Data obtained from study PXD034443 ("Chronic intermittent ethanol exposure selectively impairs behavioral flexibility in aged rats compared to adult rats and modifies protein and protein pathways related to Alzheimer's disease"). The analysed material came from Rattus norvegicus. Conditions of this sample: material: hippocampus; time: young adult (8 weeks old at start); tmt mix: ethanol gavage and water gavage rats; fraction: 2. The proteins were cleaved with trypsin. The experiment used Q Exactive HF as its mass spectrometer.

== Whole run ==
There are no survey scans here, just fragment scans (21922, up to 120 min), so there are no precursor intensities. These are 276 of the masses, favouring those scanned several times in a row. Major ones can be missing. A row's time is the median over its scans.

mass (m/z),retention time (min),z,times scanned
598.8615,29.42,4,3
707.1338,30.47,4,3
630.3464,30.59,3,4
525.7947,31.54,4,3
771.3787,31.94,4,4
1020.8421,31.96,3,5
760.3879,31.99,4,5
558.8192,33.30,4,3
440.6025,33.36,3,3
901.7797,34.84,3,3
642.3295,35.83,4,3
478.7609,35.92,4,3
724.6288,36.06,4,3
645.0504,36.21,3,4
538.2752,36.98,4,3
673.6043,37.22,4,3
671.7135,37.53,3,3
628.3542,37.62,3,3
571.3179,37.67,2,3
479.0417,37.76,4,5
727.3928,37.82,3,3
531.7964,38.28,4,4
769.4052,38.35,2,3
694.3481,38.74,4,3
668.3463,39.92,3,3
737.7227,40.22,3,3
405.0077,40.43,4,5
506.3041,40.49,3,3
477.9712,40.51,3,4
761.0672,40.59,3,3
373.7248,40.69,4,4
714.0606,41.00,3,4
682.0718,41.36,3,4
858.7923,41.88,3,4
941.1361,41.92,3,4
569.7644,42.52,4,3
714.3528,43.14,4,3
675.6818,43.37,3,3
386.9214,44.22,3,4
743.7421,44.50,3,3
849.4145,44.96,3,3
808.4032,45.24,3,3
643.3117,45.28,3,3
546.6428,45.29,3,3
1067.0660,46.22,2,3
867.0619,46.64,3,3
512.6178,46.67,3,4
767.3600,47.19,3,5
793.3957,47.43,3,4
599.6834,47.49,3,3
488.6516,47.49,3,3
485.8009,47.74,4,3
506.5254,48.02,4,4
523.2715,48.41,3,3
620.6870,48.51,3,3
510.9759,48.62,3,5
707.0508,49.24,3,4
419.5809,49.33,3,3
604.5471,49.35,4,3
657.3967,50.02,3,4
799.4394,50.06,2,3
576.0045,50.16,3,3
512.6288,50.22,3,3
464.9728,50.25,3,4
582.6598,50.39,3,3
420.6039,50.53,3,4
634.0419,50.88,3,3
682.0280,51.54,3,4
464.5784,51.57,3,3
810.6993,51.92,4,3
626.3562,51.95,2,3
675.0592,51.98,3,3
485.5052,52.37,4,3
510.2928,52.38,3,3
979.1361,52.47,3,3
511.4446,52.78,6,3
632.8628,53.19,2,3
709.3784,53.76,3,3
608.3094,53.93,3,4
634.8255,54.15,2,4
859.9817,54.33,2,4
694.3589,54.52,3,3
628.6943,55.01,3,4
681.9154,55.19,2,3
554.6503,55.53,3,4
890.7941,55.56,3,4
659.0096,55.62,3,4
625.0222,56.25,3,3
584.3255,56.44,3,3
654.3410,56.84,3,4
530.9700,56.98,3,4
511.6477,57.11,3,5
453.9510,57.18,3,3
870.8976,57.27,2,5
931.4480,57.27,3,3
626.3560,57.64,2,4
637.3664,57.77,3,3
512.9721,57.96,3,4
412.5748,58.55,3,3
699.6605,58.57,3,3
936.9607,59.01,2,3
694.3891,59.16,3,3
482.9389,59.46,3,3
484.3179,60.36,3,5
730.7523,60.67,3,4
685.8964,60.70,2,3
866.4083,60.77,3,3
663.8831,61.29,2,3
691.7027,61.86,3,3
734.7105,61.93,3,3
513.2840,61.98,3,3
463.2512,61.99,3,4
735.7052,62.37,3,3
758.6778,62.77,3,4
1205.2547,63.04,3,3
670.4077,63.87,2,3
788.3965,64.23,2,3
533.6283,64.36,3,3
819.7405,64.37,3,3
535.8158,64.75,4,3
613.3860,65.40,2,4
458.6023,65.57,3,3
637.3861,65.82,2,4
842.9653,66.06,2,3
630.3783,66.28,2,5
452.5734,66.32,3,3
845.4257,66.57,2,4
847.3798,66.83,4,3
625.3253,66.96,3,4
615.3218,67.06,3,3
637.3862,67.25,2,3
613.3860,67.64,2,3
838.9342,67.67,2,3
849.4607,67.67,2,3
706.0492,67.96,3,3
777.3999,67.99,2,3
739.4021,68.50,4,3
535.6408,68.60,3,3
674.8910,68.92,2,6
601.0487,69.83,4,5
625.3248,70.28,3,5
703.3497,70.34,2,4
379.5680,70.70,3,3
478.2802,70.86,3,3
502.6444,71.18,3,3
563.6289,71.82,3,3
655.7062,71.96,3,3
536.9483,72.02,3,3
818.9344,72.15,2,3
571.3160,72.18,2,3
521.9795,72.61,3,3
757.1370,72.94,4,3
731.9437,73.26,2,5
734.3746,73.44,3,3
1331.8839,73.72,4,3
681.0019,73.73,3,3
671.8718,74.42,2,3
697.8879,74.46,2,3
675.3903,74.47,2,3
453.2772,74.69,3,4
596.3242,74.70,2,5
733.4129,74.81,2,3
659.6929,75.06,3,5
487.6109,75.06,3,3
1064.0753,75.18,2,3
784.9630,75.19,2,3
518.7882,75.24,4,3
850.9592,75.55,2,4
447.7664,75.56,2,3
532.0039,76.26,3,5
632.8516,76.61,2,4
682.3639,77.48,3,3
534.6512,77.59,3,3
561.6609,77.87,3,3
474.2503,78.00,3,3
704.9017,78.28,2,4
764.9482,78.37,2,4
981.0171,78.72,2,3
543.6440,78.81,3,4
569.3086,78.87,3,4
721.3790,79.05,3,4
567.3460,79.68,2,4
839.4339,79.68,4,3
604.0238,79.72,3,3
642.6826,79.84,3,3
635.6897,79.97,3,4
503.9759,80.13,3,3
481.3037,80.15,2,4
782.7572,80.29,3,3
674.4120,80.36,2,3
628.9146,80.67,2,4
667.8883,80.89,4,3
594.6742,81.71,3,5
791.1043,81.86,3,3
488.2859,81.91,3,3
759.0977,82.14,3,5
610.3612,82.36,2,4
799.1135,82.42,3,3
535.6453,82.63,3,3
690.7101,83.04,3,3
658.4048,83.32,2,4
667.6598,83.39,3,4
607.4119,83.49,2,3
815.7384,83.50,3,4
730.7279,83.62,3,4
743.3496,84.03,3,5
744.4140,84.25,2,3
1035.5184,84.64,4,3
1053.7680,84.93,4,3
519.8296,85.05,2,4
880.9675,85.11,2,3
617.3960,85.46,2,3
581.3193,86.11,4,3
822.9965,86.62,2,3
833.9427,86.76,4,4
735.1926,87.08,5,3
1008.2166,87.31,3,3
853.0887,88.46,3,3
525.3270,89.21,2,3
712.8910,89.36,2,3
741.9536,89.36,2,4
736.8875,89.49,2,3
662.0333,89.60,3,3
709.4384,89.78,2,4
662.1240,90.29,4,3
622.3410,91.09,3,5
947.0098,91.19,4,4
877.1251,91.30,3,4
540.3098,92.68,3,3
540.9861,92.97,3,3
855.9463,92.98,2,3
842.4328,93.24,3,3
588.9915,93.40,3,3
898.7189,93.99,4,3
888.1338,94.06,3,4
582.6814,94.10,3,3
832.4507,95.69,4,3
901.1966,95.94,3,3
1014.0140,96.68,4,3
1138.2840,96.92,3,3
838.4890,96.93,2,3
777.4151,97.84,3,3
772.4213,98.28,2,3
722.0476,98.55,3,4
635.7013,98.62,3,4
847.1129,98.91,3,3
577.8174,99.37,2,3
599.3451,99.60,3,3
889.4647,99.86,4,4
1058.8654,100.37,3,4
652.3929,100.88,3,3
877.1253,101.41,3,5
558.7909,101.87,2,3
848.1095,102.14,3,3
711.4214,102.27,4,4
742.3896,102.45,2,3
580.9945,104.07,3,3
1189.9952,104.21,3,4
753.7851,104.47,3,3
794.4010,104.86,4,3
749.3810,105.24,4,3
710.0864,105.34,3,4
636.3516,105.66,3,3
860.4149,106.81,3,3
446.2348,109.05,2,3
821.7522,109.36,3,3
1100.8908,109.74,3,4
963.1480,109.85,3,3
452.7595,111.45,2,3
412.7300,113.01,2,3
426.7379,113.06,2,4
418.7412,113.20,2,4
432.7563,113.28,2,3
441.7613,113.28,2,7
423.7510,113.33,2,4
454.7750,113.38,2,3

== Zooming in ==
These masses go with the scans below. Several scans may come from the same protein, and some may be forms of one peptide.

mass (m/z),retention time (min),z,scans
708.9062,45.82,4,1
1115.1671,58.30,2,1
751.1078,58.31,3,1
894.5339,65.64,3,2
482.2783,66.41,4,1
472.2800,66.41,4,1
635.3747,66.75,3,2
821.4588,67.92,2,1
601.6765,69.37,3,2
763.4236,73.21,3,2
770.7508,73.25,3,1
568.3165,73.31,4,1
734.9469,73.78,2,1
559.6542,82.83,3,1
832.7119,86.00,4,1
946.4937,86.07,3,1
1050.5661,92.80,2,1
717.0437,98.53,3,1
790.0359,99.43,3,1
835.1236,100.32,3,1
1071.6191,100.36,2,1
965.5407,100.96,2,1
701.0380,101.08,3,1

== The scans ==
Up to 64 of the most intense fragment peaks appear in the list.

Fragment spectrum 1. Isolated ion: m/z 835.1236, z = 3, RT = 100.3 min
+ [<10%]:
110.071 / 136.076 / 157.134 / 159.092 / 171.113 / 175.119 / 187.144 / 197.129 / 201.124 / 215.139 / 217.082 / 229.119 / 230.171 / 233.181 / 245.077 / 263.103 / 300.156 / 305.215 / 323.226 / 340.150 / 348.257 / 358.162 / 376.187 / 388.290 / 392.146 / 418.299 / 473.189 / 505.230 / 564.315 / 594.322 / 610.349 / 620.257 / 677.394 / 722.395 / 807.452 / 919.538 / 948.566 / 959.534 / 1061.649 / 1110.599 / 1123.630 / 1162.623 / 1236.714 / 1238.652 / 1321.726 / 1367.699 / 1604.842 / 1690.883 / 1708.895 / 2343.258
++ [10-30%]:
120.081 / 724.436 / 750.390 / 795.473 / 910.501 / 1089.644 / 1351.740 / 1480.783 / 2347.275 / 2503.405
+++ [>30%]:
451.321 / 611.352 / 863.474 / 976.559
Fragment ions:
451.321  y1+
611.352  y2+
724.436  y3+
795.473  y4+
910.501  y5+
171.113  b2+
750.390  b8+
863.474  b9+
976.559  b10+
1089.644  b11+
1236.714  b12+
1351.740  b13+
1480.783  b14+
1708.895  b16+
594.322  y2-NH3+
959.534  b10-NH3+
610.349  b12-NH3++
1690.883  b16-H2O+
722.395  a8+
948.566  a10+
1061.649  a11+
201.124  int(ID-CO)
217.082  int(DE-CO)
229.119  int(ID)
245.077  int(DE)
263.103  int(FD)
300.156  int(IDA)
340.150  int(DEI-H2O)
358.162  int(DEI)
376.187  int(IFD)
392.146  int(FDE)
473.189  int(DEID)
505.230  int(IFDE)
110.071  imm. H
120.081  imm. F
305.215  intact tag
Likeliest peptide: LGANSGLHIIIFDEIDAIC(+57.02)K(+304.21) - 99%
From: Vesicle-fusing ATPase (Nsf, Q9QUL6)

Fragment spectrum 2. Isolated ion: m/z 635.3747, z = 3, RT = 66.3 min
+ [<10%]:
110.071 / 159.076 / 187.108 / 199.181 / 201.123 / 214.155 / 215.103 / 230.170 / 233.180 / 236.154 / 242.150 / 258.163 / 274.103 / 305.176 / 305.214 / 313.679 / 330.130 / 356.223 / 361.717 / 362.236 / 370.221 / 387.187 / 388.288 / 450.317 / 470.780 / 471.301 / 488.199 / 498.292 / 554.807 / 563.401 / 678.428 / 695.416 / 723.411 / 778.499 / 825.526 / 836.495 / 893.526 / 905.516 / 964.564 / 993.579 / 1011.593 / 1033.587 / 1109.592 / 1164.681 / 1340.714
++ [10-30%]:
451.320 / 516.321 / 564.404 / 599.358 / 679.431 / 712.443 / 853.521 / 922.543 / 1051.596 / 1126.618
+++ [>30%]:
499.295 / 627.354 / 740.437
Fragment ions:
451.320  y1+
564.404  y2+
679.431  y3+
778.499  y4+
893.526  y5+
964.564  y6+
1051.596  y7+
1164.681  y8+
362.236  b1+
499.295  b2+
627.354  b3+
740.437  b4+
853.521  b5+
470.780  b6++
1011.593  b7+
1126.618  b8+
1340.714  b10+
1033.587  y7-H2O+
305.176  b3-H2O++
723.411  b4-NH3+
361.717  b4-H2O++
836.495  b5-NH3+
922.543  b6-H2O+
993.579  b7-H2O+
1109.592  b8-NH3+
554.807  b8-H2O++
471.301  a2+
599.358  a3+
712.443  a4+
825.526  a5+
159.076  int(SA)
187.108  int(DV-CO)
201.123  int(LS)
214.155  int(QL-CO)
215.103  int(DV)
242.150  int(QL)
274.103  int(SAD)
330.130  int(DVD)
387.187  int(LSAD)
110.071  imm. H
305.214  intact tag
Likeliest peptide: (+304.21)-GHQLLSADVDIK(+304.21) - 99%
From: Vesicle-fusing ATPase (Nsf, Q9QUL6)

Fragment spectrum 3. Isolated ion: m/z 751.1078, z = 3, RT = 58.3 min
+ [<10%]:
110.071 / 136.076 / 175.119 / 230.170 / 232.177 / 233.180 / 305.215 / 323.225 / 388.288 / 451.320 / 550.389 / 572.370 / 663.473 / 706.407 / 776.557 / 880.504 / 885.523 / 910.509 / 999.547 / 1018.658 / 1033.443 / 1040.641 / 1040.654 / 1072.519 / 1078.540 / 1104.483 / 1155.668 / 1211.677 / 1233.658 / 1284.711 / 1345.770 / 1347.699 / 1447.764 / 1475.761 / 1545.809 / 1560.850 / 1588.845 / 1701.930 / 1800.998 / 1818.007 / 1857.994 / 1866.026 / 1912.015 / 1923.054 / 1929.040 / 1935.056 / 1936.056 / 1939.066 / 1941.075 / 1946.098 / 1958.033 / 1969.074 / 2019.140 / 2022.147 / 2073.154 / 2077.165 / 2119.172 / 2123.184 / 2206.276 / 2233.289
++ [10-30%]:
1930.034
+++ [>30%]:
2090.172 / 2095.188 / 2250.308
Fragment ions:
451.320  y1+
550.389  y2+
663.473  y3+
776.557  y4+
1018.658  y6+
1155.668  y7+
1284.711  y8+
1233.658  b5+
1347.699  b6+
1475.761  b7+
1588.845  b8+
1701.930  b9+
1800.998  b10+
1447.764  a7+
1560.850  a8+
305.215  intact tag
Likeliest peptide: (+304.21)-TK(+304.21)EEDNQLIVK(+304.21) + a sodium ion in place of a proton (+21.982 Da) (site open) - 40%
From: CD82 antigen (Cd82, O70352), if the peptide is right

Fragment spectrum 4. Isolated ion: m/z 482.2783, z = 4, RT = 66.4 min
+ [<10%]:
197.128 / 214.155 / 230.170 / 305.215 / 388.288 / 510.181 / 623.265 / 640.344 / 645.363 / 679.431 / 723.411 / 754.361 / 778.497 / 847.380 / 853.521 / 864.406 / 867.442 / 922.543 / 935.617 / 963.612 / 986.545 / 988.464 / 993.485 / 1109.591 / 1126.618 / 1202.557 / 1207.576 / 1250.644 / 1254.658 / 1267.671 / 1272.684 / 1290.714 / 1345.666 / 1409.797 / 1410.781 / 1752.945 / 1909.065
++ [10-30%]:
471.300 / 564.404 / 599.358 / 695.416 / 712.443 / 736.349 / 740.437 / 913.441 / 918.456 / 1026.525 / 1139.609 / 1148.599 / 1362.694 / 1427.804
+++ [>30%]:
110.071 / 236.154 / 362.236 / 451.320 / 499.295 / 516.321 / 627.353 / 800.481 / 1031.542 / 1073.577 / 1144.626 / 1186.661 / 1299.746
Relative to scan 2, the neutral mass is about 21.98 Da heavier. The peaks in common include scan 2's b2+, b3+, b4+, b5+, y1+, y2+, y3+ and y4+. Moved by the same mass: that scan's b8+ to 1148.599, b10+ to 1362.694, y6+ to 986.545, y7+ to 1073.577, y8+ to 1186.661.
Fragment ions:
451.320  y1+
564.404  y2+
679.431  y3+
778.497  y4+
986.545  y6+
1073.577  y7+
1186.661  y8+
1299.746  y9+
1427.804  y10+
362.236  b1+
499.295  b2+
627.353  b3+
740.437  b4+
853.521  b5+
1148.599  b8+
1362.694  b10+
1409.797  y10-H2O+
1410.781  y10-NH3+
723.411  b4-NH3+
922.543  b6-H2O+
1345.666  b10-NH3+
471.300  a2+
599.358  a3+
712.443  a4+
110.071  imm. H
305.215  intact tag
Likeliest peptide: (+304.21)-GHQLLSADVDIK(+304.21), carrying a sodium ion in place of a proton (+21.982 Da) at an undetermined site - 90%
From: Vesicle-fusing ATPase (Nsf, Q9QUL6)

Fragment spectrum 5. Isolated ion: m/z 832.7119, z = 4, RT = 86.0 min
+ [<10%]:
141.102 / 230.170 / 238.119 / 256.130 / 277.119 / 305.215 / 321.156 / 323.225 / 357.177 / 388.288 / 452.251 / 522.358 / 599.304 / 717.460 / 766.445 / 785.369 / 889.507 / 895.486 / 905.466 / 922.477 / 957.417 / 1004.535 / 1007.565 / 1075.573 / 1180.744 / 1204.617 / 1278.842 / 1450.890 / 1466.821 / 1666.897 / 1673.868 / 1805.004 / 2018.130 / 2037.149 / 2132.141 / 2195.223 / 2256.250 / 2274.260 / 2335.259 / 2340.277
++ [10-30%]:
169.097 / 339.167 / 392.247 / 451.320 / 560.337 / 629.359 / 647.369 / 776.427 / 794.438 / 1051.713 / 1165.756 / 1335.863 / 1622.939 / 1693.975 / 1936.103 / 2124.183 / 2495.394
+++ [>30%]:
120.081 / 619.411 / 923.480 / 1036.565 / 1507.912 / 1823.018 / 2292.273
Fragment ions:
451.320  y1+
522.358  y2+
619.411  y3+
1051.713  y4+
1165.756  y5+
1278.842  y6+
1335.863  y7+
1450.890  y8+
1507.912  y9+
1622.939  y10+
1693.975  y11+
1823.018  y12+
1936.103  y13+
2037.149  y14+
2124.183  y15+
2195.223  y16+
2292.273  y17+
392.247  b1+
560.337  b3+
647.369  b4+
794.438  b5+
923.480  b6+
1036.565  b7+
1805.004  y12-H2O+
2274.260  y17-H2O+
629.359  b4-H2O+
776.427  b5-H2O+
905.466  b6-H2O+
766.445  a5+
895.486  a6+
141.102  int(PA-CO)
169.097  int(PA)
238.119  int(PAS-H2O)
256.130  int(PAS)
277.119  int(FE)
357.177  int(PAST)
599.304  int(PASTIE)
717.460  int(GLNK(+304.21))
120.081  imm. F
305.215  intact tag
Likeliest peptide: (+304.21)-SPASFEIPASTIEADGDGLNK(+304.21)PAK(+304.21) - 99%
From: Transforming, acidic coiled-coil containing protein 2 (Tacc2, A0A0G2K598)

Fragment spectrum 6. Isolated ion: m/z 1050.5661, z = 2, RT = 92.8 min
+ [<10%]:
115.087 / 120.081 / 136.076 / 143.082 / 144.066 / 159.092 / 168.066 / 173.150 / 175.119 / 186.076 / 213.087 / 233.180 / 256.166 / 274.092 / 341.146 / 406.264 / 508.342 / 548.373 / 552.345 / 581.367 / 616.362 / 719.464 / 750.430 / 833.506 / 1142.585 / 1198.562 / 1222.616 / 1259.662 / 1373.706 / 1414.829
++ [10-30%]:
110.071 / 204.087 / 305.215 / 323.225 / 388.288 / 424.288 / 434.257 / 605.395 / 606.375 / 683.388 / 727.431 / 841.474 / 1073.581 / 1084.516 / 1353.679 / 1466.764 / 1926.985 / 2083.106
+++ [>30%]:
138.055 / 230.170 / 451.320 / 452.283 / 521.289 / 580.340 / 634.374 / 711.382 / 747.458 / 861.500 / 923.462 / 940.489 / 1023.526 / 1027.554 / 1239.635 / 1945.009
Fragment ions:
451.320  y1+
727.431  y3+
841.474  y4+
1027.554  y5+
1142.585  y6+
1239.635  y7+
1353.679  y8+
1466.764  y9+
434.257  b1+
521.289  b2+
634.374  b3+
747.458  b4+
861.500  b5+
1073.581  b7+
1259.662  b8+
1373.706  b9+
1222.616  y7-NH3+
616.362  b3-H2O+
406.264  a1+
606.375  a3+
719.464  a4+
833.506  a5+
120.081  imm. F
159.092  imm. W
305.215  intact tag
Likeliest peptide: (+304.21)-Q(+0.98)SIINPDWNFEK(+304.21) - 99%
From: Vesicle-fusing ATPase (Nsf, Q9QUL6)

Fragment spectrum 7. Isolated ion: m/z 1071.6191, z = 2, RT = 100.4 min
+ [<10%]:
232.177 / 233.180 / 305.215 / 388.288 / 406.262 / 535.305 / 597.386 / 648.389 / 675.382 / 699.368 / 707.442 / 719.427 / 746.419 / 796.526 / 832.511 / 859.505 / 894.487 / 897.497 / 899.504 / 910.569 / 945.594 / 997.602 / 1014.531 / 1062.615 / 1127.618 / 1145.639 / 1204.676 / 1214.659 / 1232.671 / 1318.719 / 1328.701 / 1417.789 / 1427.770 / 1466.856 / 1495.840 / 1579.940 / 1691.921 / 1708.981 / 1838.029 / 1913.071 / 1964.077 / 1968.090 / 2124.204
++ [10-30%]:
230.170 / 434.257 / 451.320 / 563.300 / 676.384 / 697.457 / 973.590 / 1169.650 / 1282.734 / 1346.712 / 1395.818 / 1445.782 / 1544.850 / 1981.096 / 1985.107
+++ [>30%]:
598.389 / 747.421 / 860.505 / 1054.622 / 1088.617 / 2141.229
Fragment ions:
451.320  y1+
598.389  y2+
697.457  y3+
796.526  y4+
910.569  y5+
997.602  y6+
1054.622  y7+
1169.650  y8+
1282.734  y9+
1395.818  y10+
1466.856  y11+
1579.940  y12+
1708.981  y13+
434.257  b1+
563.300  b2+
676.384  b3+
747.421  b4+
860.505  b5+
973.590  b6+
1088.617  b7+
1145.639  b8+
1232.671  b9+
1346.712  b10+
1445.782  b11+
1544.850  b12+
1691.921  b13+
1127.618  b8-H2O+
1214.659  b9-H2O+
1328.701  b10-H2O+
1427.770  b11-H2O+
406.262  a1+
535.305  a2+
648.389  a3+
719.427  a4+
832.511  a5+
945.594  a6+
1204.676  a9+
1318.719  a10+
1417.789  a11+
1062.615  prec-H2O++
305.215  intact tag
Likeliest peptide: (+304.21)-EELALLDGSNVVFK(+304.21) - 99%
From: Prefoldin subunit 6 (Pfdn6, F7EQJ2)

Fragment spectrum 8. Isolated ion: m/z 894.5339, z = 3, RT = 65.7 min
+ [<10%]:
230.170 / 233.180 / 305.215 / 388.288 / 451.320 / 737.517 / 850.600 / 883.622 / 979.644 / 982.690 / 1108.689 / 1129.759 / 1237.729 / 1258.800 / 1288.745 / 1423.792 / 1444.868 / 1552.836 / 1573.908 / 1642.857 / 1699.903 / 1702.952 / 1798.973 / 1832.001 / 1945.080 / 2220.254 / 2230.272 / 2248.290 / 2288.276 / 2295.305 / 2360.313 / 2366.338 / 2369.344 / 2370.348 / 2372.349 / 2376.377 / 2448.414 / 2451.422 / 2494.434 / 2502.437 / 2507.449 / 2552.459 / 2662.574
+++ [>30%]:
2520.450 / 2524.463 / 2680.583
Fragment ions:
451.320  y1+
883.622  y2+
982.690  y3+
1129.759  y4+
1258.800  y5+
1444.868  y7+
1573.908  y8+
1702.952  y9+
1832.001  y10+
1945.080  y11+
737.517  b1+
850.600  b2+
979.644  b3+
1108.689  b4+
1237.729  b5+
1423.792  b7+
1552.836  b8+
1699.903  b9+
1798.973  b10+
305.215  intact tag
Likeliest peptide: (+304.21)-K(+304.21)LEEEGEEFVK(+304.21)K(+304.21) - 99%
From: Sterol carrier protein 2 (Scp2, P11915)

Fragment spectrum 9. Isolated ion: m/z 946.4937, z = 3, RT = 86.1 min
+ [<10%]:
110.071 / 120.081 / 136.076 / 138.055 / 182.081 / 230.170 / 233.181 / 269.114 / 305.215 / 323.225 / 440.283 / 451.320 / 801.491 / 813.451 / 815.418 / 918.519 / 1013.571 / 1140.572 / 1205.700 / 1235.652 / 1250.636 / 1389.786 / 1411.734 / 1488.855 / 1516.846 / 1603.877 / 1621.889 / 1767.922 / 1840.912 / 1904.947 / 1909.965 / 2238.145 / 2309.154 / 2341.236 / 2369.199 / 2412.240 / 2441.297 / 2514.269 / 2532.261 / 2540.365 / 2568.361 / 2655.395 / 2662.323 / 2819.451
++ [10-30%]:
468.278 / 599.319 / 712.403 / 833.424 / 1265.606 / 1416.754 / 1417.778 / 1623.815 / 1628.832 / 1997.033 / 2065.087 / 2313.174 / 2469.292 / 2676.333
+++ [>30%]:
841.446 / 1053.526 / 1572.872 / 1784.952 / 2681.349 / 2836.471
Fragment ions:
182.081  y1+
269.114  y2+
1140.572  y9+
1572.872  y10+
1784.952  y12+
1997.033  y14+
468.278  b1+
599.319  b2+
712.403  b3+
841.446  b4+
1053.526  b6+
1265.606  b8+
1235.652  b15++
1767.922  y12-NH3+
440.283  a1+
813.451  a4+
801.491  int(PDK(+304.21)R)
1013.571  int(PDPDK(+304.21)R)
136.076  imm. Y
305.215  intact tag
Likeliest peptide: (+304.21)-YMLEPDPDK(+304.21)RPDIYQVSY - 99%
From: AP2-associated protein kinase 1 (Aak1, P0C1X8)

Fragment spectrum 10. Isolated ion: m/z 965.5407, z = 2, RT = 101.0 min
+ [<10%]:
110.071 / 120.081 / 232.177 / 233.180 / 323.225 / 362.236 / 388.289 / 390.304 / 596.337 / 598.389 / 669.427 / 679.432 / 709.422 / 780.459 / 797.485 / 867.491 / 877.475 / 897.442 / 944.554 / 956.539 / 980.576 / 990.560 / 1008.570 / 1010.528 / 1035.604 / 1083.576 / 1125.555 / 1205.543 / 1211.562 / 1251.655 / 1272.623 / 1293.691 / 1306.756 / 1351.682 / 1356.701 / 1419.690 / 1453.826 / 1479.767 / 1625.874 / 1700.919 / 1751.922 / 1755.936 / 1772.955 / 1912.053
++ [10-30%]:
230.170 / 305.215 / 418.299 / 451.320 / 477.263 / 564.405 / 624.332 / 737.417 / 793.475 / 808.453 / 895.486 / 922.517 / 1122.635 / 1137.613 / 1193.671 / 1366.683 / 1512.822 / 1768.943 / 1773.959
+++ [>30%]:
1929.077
Fragment ions:
451.320  y1+
564.405  y2+
679.432  y3+
793.475  y4+
922.517  y5+
1035.604  y6+
1122.635  y7+
1193.671  y8+
1306.756  y9+
1453.826  y10+
362.236  b1+
477.263  b2+
624.332  b3+
737.417  b4+
808.453  b5+
895.486  b6+
1008.570  b7+
1137.613  b8+
1251.655  b9+
1366.683  b10+
1479.767  b11+
877.475  b6-H2O+
990.560  b7-H2O+
596.337  a3+
709.422  a4+
780.459  a5+
867.491  a6+
980.576  a7+
956.539  prec-H2O++
120.081  imm. F
305.215  intact tag
Likeliest peptide: (+304.21)-GDFLASLENDIK(+304.21) - 99%
From: Vesicle-fusing ATPase (Nsf, Q9QUL6)

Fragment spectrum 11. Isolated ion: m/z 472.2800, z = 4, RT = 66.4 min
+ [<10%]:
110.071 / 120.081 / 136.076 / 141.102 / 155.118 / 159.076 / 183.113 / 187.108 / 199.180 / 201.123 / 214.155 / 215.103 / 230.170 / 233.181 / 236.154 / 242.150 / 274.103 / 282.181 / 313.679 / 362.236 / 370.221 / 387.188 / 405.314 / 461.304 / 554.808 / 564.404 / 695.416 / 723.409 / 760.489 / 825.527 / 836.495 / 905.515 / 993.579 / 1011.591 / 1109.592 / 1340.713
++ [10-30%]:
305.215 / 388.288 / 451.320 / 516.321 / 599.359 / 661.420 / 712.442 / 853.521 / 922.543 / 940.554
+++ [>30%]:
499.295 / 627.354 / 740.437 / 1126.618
Relative to scan 2, this peptide measures about 18.01 Da lighter. Shared peaks include that scan's b2+, b3+, b4+, b5+, b7+, b8+, y1+ and y2+. Shifted by that mass: scan 2's y3+ to 661.420, y4+ to 760.489.
Fragment ions:
451.320  y1+
564.404  y2+
661.420  y3+
760.489  y4+
362.236  b1+
499.295  b2+
627.354  b3+
740.437  b4+
853.521  b5+
940.554  b6+
1011.591  b7+
1126.618  b8+
723.409  b4-NH3+
836.495  b5-NH3+
922.543  b6-H2O+
993.579  b7-H2O+
1109.592  b8-NH3+
554.808  b8-H2O++
599.359  a3+
712.442  a4+
825.527  a5+
159.076  int(SA)
183.113  int(LS-H2O)
187.108  int(DV-CO)
201.123  int(LS)
214.155  int(QL-CO)
215.103  int(DV)
242.150  int(QL)
274.103  int(SAD)
387.188  int(LSAD)
110.071  imm. H
305.215  intact tag
Likeliest peptide: (+304.21)-GHQLLSADVD(-18.01)IK(+304.21) - 90%
From: Vesicle-fusing ATPase (Nsf, Q9QUL6)

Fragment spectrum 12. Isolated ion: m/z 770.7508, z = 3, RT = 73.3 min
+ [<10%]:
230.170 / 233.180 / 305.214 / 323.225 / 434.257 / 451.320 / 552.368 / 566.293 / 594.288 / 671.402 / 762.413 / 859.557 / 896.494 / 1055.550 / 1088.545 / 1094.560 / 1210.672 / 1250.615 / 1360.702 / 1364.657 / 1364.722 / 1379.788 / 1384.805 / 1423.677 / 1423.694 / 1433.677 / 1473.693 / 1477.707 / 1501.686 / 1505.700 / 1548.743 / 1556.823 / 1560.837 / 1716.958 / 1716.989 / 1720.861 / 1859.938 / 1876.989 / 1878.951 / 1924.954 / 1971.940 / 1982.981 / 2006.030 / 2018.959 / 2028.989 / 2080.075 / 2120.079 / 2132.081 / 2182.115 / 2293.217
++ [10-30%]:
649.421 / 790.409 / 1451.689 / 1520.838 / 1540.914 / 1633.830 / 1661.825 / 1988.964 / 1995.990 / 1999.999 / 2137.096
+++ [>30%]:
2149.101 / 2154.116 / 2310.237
Fragment ions: -
Likeliest peptide: no peptide assigned

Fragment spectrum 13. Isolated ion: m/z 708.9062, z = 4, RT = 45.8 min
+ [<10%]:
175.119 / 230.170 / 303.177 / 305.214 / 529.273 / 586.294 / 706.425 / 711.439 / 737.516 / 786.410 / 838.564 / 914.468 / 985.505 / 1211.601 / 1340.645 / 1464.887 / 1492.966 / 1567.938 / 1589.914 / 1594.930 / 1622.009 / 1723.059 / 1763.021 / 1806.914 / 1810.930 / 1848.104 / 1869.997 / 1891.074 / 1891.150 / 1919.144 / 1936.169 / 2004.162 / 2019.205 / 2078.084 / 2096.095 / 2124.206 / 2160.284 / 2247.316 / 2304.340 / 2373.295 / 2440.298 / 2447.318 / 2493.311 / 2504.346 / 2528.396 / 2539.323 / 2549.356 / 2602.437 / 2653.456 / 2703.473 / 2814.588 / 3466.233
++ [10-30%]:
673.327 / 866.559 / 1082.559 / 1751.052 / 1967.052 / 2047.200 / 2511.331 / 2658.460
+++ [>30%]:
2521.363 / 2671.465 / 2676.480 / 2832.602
Fragment ions:
175.119  y1+
303.177  y3+
529.273  y5+
586.294  y6+
673.327  y7+
786.410  y8+
914.468  y9+
985.505  y10+
1082.559  y11+
1211.601  y12+
1340.645  y13+
1869.997  y15+
1967.052  y16+
2096.095  y17+
737.516  b1+
866.559  b2+
1492.966  b5+
1622.009  b6+
1751.052  b7+
1848.104  b8+
1919.144  b9+
2047.200  b10+
2160.284  b11+
2247.316  b12+
2304.340  b13+
2078.084  y17-H2O+
838.564  a2+
1723.059  a7+
1891.150  a9+
2019.205  a10+
2832.602  prec+
305.214  intact tag
Likeliest peptide: (+304.21)-K(+304.21)EPPK(+304.21)EEPAQLSGPEAGR - 99%
From: Protein PRRC2A (Prrc2a, Q6MG48)

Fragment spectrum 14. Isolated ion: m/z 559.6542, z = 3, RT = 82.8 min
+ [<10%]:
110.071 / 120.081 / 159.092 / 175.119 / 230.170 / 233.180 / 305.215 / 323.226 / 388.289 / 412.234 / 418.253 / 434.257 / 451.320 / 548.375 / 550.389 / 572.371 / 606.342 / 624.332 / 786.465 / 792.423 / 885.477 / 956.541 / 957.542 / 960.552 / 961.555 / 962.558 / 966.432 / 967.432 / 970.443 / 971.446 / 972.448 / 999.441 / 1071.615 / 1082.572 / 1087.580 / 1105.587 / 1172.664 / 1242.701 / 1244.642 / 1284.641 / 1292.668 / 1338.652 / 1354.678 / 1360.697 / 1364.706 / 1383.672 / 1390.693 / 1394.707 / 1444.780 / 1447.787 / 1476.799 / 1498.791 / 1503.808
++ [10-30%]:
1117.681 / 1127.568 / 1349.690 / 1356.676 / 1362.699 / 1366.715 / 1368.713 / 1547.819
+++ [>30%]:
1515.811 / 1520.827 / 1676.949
Fragment ions:
451.320  y1+
550.389  y2+
786.465  y4+
1071.615  y6+
1172.664  y7+
434.257  b1+
606.342  b3+
792.423  b4+
1127.568  b7+
1676.949  prec+
159.092  imm. W
305.215  intact tag
Likeliest peptide: (+304.21)-EATWVVDVK(+304.21) with a sodium ion in place of a proton (+21.982 Da); the site is not settled - 40%
From: Sterol carrier protein 2 (Scp2, P11915), if the peptide is right

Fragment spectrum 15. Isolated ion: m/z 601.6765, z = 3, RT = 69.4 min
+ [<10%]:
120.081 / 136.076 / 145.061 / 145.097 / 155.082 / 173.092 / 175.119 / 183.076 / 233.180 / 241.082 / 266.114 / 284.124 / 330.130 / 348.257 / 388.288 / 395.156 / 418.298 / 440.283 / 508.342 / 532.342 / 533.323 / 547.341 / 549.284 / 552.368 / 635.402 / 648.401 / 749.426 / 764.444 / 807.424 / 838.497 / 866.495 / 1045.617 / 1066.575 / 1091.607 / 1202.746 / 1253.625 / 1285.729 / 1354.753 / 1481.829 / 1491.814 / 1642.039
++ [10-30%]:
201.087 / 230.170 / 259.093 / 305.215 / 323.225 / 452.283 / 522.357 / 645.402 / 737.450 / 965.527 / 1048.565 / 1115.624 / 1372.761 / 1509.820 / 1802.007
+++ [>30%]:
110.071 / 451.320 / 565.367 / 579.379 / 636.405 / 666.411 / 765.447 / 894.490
Fragment ions:
451.320  y1+
522.357  y2+
579.379  y3+
666.411  y4+
737.450  y5+
838.497  y6+
452.283  b1+
565.367  b2+
636.405  b3+
765.447  b4+
894.490  b5+
965.527  b6+
1066.575  b7+
648.401  y4-H2O+
1048.565  b7-H2O+
866.495  a5+
145.061  int(SG)
145.097  int(AT-CO)
155.082  int(AT-H2O)
173.092  int(AT)
183.076  int(AE-H2O)
201.087  int(AE)
241.082  int(EE-H2O)
259.093  int(EE)
330.130  int(AEE)
120.081  imm. F
305.215  intact tag
Likeliest peptide: (+304.21)-FIAEEATASGAK(+304.21) - 99%
From: Inositol monophosphatase 2 (Impa2, Q8CIN7)

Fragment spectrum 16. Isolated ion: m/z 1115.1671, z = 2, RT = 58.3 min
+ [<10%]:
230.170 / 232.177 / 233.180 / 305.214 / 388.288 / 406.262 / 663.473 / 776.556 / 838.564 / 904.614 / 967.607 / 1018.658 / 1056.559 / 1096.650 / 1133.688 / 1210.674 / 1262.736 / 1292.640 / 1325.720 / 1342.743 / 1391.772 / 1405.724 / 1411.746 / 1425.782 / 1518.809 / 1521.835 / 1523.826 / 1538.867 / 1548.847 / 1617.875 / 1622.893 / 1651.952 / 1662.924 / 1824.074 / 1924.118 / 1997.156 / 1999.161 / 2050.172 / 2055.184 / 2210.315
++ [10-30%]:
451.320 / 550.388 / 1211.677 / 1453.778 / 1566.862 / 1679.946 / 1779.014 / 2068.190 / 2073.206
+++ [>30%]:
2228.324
Fragment ions:
451.320  y1+
550.388  y2+
663.473  y3+
776.556  y4+
904.614  y5+
1018.658  y6+
1133.688  y7+
1262.736  y8+
1391.772  y9+
1824.074  y10+
406.262  b1+
838.564  b2+
967.607  b3+
1096.650  b4+
1211.677  b5+
1325.720  b6+
1453.778  b7+
1566.862  b8+
1679.946  b9+
1779.014  b10+
1548.847  b8-H2O+
1662.924  b9-NH3+
1425.782  a7+
1538.867  a8+
1651.952  a9+
305.214  intact tag
Likeliest peptide: (+304.21)-TK(+304.21)EEDNQLIVK(+304.21) - 99%
From: CD82 antigen (Cd82, O70352)

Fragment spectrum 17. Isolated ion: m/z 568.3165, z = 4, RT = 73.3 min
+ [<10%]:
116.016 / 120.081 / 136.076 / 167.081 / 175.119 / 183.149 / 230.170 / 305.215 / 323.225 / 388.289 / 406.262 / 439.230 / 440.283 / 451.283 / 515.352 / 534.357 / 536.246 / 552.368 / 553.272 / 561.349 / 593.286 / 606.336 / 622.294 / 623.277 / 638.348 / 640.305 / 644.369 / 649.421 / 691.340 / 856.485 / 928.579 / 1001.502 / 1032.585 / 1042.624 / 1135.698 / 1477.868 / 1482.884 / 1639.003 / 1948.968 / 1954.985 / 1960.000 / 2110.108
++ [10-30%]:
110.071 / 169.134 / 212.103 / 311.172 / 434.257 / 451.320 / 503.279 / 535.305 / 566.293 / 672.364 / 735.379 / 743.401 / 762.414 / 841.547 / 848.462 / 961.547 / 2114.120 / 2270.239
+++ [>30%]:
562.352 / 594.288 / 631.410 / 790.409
Fragment ions: -
Likeliest peptide: no confident match

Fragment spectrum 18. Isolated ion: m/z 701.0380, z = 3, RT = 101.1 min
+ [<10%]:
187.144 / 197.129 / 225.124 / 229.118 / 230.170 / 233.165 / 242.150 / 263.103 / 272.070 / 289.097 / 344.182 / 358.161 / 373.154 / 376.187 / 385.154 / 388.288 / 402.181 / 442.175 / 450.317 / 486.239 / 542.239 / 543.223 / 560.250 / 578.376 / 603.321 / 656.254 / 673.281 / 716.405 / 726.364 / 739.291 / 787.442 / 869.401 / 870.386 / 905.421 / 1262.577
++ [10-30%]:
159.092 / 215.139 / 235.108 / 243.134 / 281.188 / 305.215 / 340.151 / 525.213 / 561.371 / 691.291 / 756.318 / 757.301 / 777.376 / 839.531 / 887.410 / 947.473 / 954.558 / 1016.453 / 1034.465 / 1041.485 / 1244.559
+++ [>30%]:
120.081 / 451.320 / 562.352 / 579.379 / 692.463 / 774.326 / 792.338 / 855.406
Fragment ions:
451.320  y1+
579.379  y2+
692.463  y3+
839.531  y4+
954.558  y5+
289.097  b2+
402.181  b3+
560.250  b5+
691.291  b6+
792.338  b7+
905.421  b8+
1034.465  b9+
1262.577  b11+
561.371  y2-H2O+
562.352  y2-NH3+
272.070  b2-NH3+
385.154  b3-NH3+
442.175  b4-NH3+
542.239  b5-H2O+
543.223  b5-NH3+
673.281  b6-H2O+
774.326  b7-H2O+
887.410  b8-H2O+
1016.453  b9-H2O+
1244.559  b11-H2O+
187.144  int(TI-CO)
197.129  int(TI-H2O)
215.139  int(TI)
225.124  int(IE-H2O)
229.118  int(ID)
235.108  int(DF-CO)
242.150  int(LQ)
243.134  int(IE)
263.103  int(DF)
340.151  int(EID-H2O)
344.182  int(TIE)
358.161  int(EID)
376.187  int(IDF)
120.081  imm. F
305.215  intact tag
Likeliest peptide: QC(+57.02)IGTMTIEIDFLQK(+304.21) - 99%
From: Vesicle-fusing ATPase (Nsf, Q9QUL6)

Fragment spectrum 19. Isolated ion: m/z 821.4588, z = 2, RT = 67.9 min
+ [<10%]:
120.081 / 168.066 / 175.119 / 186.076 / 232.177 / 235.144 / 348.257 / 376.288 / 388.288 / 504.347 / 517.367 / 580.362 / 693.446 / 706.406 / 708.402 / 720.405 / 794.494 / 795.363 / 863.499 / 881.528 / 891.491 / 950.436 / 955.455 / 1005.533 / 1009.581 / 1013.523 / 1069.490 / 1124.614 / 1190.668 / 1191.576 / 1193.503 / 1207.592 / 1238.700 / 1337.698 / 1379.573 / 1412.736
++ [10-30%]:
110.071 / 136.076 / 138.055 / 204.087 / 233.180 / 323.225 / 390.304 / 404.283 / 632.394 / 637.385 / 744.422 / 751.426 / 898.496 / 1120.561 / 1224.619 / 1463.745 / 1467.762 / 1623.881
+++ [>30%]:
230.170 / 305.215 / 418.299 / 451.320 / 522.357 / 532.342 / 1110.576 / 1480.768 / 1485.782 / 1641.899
Fragment ions:
451.320  y1+
522.357  y2+
637.385  y3+
751.426  y4+
898.496  y5+
1013.523  y6+
1110.576  y7+
1224.619  y8+
418.299  b1+
532.342  b2+
744.422  b4+
891.491  b5+
1005.533  b6+
1120.561  b7+
1207.592  y8-NH3+
390.304  a1+
504.347  a2+
863.499  a5+
120.081  imm. F
305.215  intact tag
Likeliest peptide: (+304.21)-LNPDFNDAK(+304.21) - 99%
From: Protein arginine methyltransferase 9 (Prmt9, A0A8I6AMT6)

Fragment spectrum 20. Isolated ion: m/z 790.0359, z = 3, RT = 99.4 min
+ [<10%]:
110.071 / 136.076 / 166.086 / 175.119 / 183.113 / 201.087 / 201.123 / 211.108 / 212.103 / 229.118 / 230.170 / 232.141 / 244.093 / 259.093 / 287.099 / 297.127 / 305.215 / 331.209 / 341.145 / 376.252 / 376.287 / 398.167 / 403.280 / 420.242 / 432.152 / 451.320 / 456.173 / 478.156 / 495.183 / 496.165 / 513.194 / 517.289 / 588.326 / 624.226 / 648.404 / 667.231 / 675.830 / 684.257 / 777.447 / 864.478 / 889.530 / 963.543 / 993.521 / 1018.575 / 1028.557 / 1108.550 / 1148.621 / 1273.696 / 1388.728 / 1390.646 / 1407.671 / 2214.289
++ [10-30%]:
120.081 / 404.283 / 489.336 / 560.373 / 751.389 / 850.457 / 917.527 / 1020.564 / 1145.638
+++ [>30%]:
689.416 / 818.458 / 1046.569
Fragment ions:
166.086  y1+
297.127  y2+
376.252  b1+
489.336  b2+
560.373  b3+
689.416  b4+
818.458  b5+
917.527  b6+
1046.569  b7+
1145.638  b8+
1273.696  b9+
1388.728  b10+
1028.557  b7-H2O+
889.530  a6+
1018.575  a7+
201.087  int(AE)
201.123  int(EV-CO)
211.108  int(EV-H2O)
212.103  int(PN)
229.118  int(EV)
244.093  int(QD)
259.093  int(EE)
287.099  int(DGN)
341.145  int(PNE)
398.167  int(QDGP)
456.173  int(PNED)
513.194  int(PNEDG)
120.081  imm. F
305.215  intact tag
Likeliest peptide: (+304.21)-ALAEEVEVQDGPNEDGNMF - 99%
From: Cytochrome c-1 (Cyc1, D3ZFQ8)

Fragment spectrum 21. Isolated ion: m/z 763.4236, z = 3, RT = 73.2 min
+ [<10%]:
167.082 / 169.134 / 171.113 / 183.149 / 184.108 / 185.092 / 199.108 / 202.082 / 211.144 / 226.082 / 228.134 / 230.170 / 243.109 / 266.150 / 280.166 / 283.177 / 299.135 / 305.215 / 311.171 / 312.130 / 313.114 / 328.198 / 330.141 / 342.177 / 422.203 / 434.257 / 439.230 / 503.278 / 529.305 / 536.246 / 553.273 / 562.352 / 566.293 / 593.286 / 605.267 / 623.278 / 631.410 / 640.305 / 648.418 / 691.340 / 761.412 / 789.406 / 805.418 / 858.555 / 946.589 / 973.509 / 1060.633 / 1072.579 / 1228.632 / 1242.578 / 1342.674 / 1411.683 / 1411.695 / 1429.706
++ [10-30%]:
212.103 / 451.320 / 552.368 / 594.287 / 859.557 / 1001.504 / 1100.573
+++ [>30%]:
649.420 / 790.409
Fragment ions:
451.320  y1+
552.368  y2+
649.420  y3+
859.557  y5+
946.589  y6+
1060.633  y7+
434.257  b1+
594.287  b2+
691.340  b3+
790.409  b4+
1001.504  b6+
1100.573  b7+
1228.632  b8+
1342.674  b9+
1429.706  b10+
631.410  y3-H2O+
1411.695  b10-H2O+
566.293  a2+
973.509  a6+
1072.579  a7+
167.082  int(SP-H2O)
171.113  int(PT-CO)
183.149  int(PI-CO)
184.108  int(PN-CO)
185.092  int(SP)
199.108  int(PT)
202.082  int(NS)
211.144  int(PI)
212.103  int(PN)
228.134  int(VQ)
243.109  int(QN)
299.135  int(NSP)
311.171  int(VPN)
312.130  int(QNS-H2O)
330.141  int(QNS)
342.177  int(NVQ)
439.230  int(PNVQ)
553.273  int(PNVQN)
640.305  int(PNVQNS)
305.215  intact tag
Likeliest peptide: (+304.21)-EC(+57.02)PVPNVQNSPIPTK(+304.21) - 99%
From: AP2-associated protein kinase 1 (Aak1, P0C1X8)

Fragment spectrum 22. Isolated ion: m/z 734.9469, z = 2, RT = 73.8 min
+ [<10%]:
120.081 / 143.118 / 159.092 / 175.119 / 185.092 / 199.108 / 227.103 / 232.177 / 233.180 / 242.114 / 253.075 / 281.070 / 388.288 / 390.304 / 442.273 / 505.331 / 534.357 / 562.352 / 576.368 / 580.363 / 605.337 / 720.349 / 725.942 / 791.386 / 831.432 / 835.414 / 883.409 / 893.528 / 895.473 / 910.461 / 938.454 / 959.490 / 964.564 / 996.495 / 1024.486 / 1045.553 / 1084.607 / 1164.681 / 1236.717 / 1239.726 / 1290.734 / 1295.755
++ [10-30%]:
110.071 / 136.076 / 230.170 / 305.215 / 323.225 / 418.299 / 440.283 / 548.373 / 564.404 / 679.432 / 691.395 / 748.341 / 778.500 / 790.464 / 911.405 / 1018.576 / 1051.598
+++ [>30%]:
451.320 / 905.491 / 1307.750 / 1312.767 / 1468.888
Compared with scan 2, this peptide measures about 435.22 Da lighter. The peaks in common include that scan's y1+, y2+, y3+, y4+, y5+, y6+ and y7+. Shifted by that mass: that scan's b5+ to 418.299 (b1+ here), b7+ to 576.368 (b3+ here), b8+ to 691.395 (b4+ here), b10+ to 905.491 (b6+ here).
Fragment ions:
451.320  y1+
564.404  y2+
679.432  y3+
778.500  y4+
893.528  y5+
964.564  y6+
1051.598  y7+
418.299  b1+
505.331  b2+
576.368  b3+
691.395  b4+
790.464  b5+
905.491  b6+
1018.576  b7+
390.304  a1+
548.373  a3+
725.942  prec-H2O++
1468.888  prec+
305.215  intact tag
Likeliest peptide: (+304.21)-LSADVDIK(+304.21) - 99%
From: Vesicle-fusing ATPase (Nsf, Q9QUL6)

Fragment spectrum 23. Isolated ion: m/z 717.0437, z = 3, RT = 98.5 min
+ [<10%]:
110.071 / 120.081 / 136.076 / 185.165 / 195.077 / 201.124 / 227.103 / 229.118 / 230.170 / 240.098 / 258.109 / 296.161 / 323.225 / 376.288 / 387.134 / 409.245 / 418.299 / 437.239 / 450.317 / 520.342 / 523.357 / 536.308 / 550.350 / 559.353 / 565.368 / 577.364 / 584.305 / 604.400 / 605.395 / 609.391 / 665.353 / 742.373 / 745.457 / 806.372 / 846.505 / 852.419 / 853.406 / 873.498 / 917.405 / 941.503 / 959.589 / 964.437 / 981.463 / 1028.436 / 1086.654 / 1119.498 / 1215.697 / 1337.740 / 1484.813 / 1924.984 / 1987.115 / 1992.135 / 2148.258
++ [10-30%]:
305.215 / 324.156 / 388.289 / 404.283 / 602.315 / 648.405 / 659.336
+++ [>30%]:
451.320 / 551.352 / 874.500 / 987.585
Fragment ions:
451.320  y1+
602.315  y2+
659.336  y3+
806.372  y4+
404.283  b1+
551.352  b2+
648.405  b3+
745.457  b4+
874.500  b5+
987.585  b6+
1086.654  b7+
1215.697  b8+
584.305  y2-H2O+
742.373  y4-CH4SO+
917.405  y5-NH3+
376.288  a1+
523.357  a2+
846.505  a5+
959.589  a6+
201.124  int(VE-CO)
227.103  int(PE)
229.118  int(VE)
240.098  int(EQ-H2O)
258.109  int(EQ)
324.156  int(PPE)
437.239  int(PPEI)
536.308  int(PPEIV)
665.353  int(PPEIVE)
120.081  imm. F
305.215  intact tag
Likeliest peptide: (+304.21)-VFPPEIVEQM(+15.99)GC(+47.98)K(+304.21) - 90%
From: Vesicle-fusing ATPase (Nsf, Q9QUL6)

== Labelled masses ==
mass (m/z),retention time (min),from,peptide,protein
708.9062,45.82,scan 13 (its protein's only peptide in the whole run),(+304.21)-K(+304.21)EPPK(+304.21)EEPAQLSGPEAGR,Prrc2a (rests on one peptide)
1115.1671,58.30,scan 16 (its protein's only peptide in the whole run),(+304.21)-TK(+304.21)EEDNQLIVK(+304.21),Cd82 (rests on one peptide)
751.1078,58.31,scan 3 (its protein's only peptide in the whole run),(+304.21)-TK(+304.21)EEDNQLIVK(+304.21) + a sodium ion in place of a proton (+21.982 Da) (site open) (only a guess),"Cd82, if the peptide is right (rests on one peptide)"
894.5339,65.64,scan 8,(+304.21)-K(+304.21)LEEEGEEFVK(+304.21)K(+304.21),Scp2
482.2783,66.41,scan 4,(+304.21)-GHQLLSADVDIK(+304.21) with a sodium ion in place of a proton (+21.982 Da); the site is not settled,Nsf
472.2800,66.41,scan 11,(+304.21)-GHQLLSADVD(-18.01)IK(+304.21),Nsf
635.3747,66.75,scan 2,(+304.21)-GHQLLSADVDIK(+304.21),Nsf
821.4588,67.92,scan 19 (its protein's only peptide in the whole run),(+304.21)-LNPDFNDAK(+304.21),Prmt9 (rests on one peptide)
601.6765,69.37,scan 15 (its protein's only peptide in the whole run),(+304.21)-FIAEEATASGAK(+304.21),Impa2 (rests on one peptide)
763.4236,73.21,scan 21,(+304.21)-EC(+57.02)PVPNVQNSPIPTK(+304.21),Aak1
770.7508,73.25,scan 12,not assigned,-
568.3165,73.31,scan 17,not assigned,-
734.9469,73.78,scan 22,(+304.21)-LSADVDIK(+304.21),Nsf
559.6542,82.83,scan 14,(+304.21)-EATWVVDVK(+304.21) with a sodium ion in place of a proton (+21.982 Da) (unlocalised) (only a guess),"Scp2, if the peptide is right"
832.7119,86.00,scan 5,(+304.21)-SPASFEIPASTIEADGDGLNK(+304.21)PAK(+304.21),Tacc2
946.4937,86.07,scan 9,(+304.21)-YMLEPDPDK(+304.21)RPDIYQVSY,Aak1
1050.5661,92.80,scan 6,(+304.21)-Q(+0.98)SIINPDWNFEK(+304.21),Nsf
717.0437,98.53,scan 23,(+304.21)-VFPPEIVEQM(+15.99)GC(+47.98)K(+304.21),Nsf
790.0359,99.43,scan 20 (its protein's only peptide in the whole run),(+304.21)-ALAEEVEVQDGPNEDGNMF,Cyc1 (rests on one peptide)
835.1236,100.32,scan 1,LGANSGLHIIIFDEIDAIC(+57.02)K(+304.21),Nsf
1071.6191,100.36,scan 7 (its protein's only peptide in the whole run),(+304.21)-EELALLDGSNVVFK(+304.21),Pfdn6 (rests on one peptide)
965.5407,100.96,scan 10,(+304.21)-GDFLASLENDIK(+304.21),Nsf
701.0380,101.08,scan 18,QC(+57.02)IGTMTIEIDFLQK(+304.21),Nsf

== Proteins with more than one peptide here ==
- Scans 1, 2, 4, 6, 10, 11, 18, 22 and 23: 7 peptides of Vesicle-fusing ATPase (Nsf, Q9QUL6). These scans cover residues 90-104, 206-217, 239-251, 316-335, 416-427 and 478-489 of its 744 residues.
- Scans 9 and 21: 2 peptides of AP2-associated protein kinase 1 (Aak1, P0C1X8). These scans cover residues 291-308 and 317-331 of its 962 residues.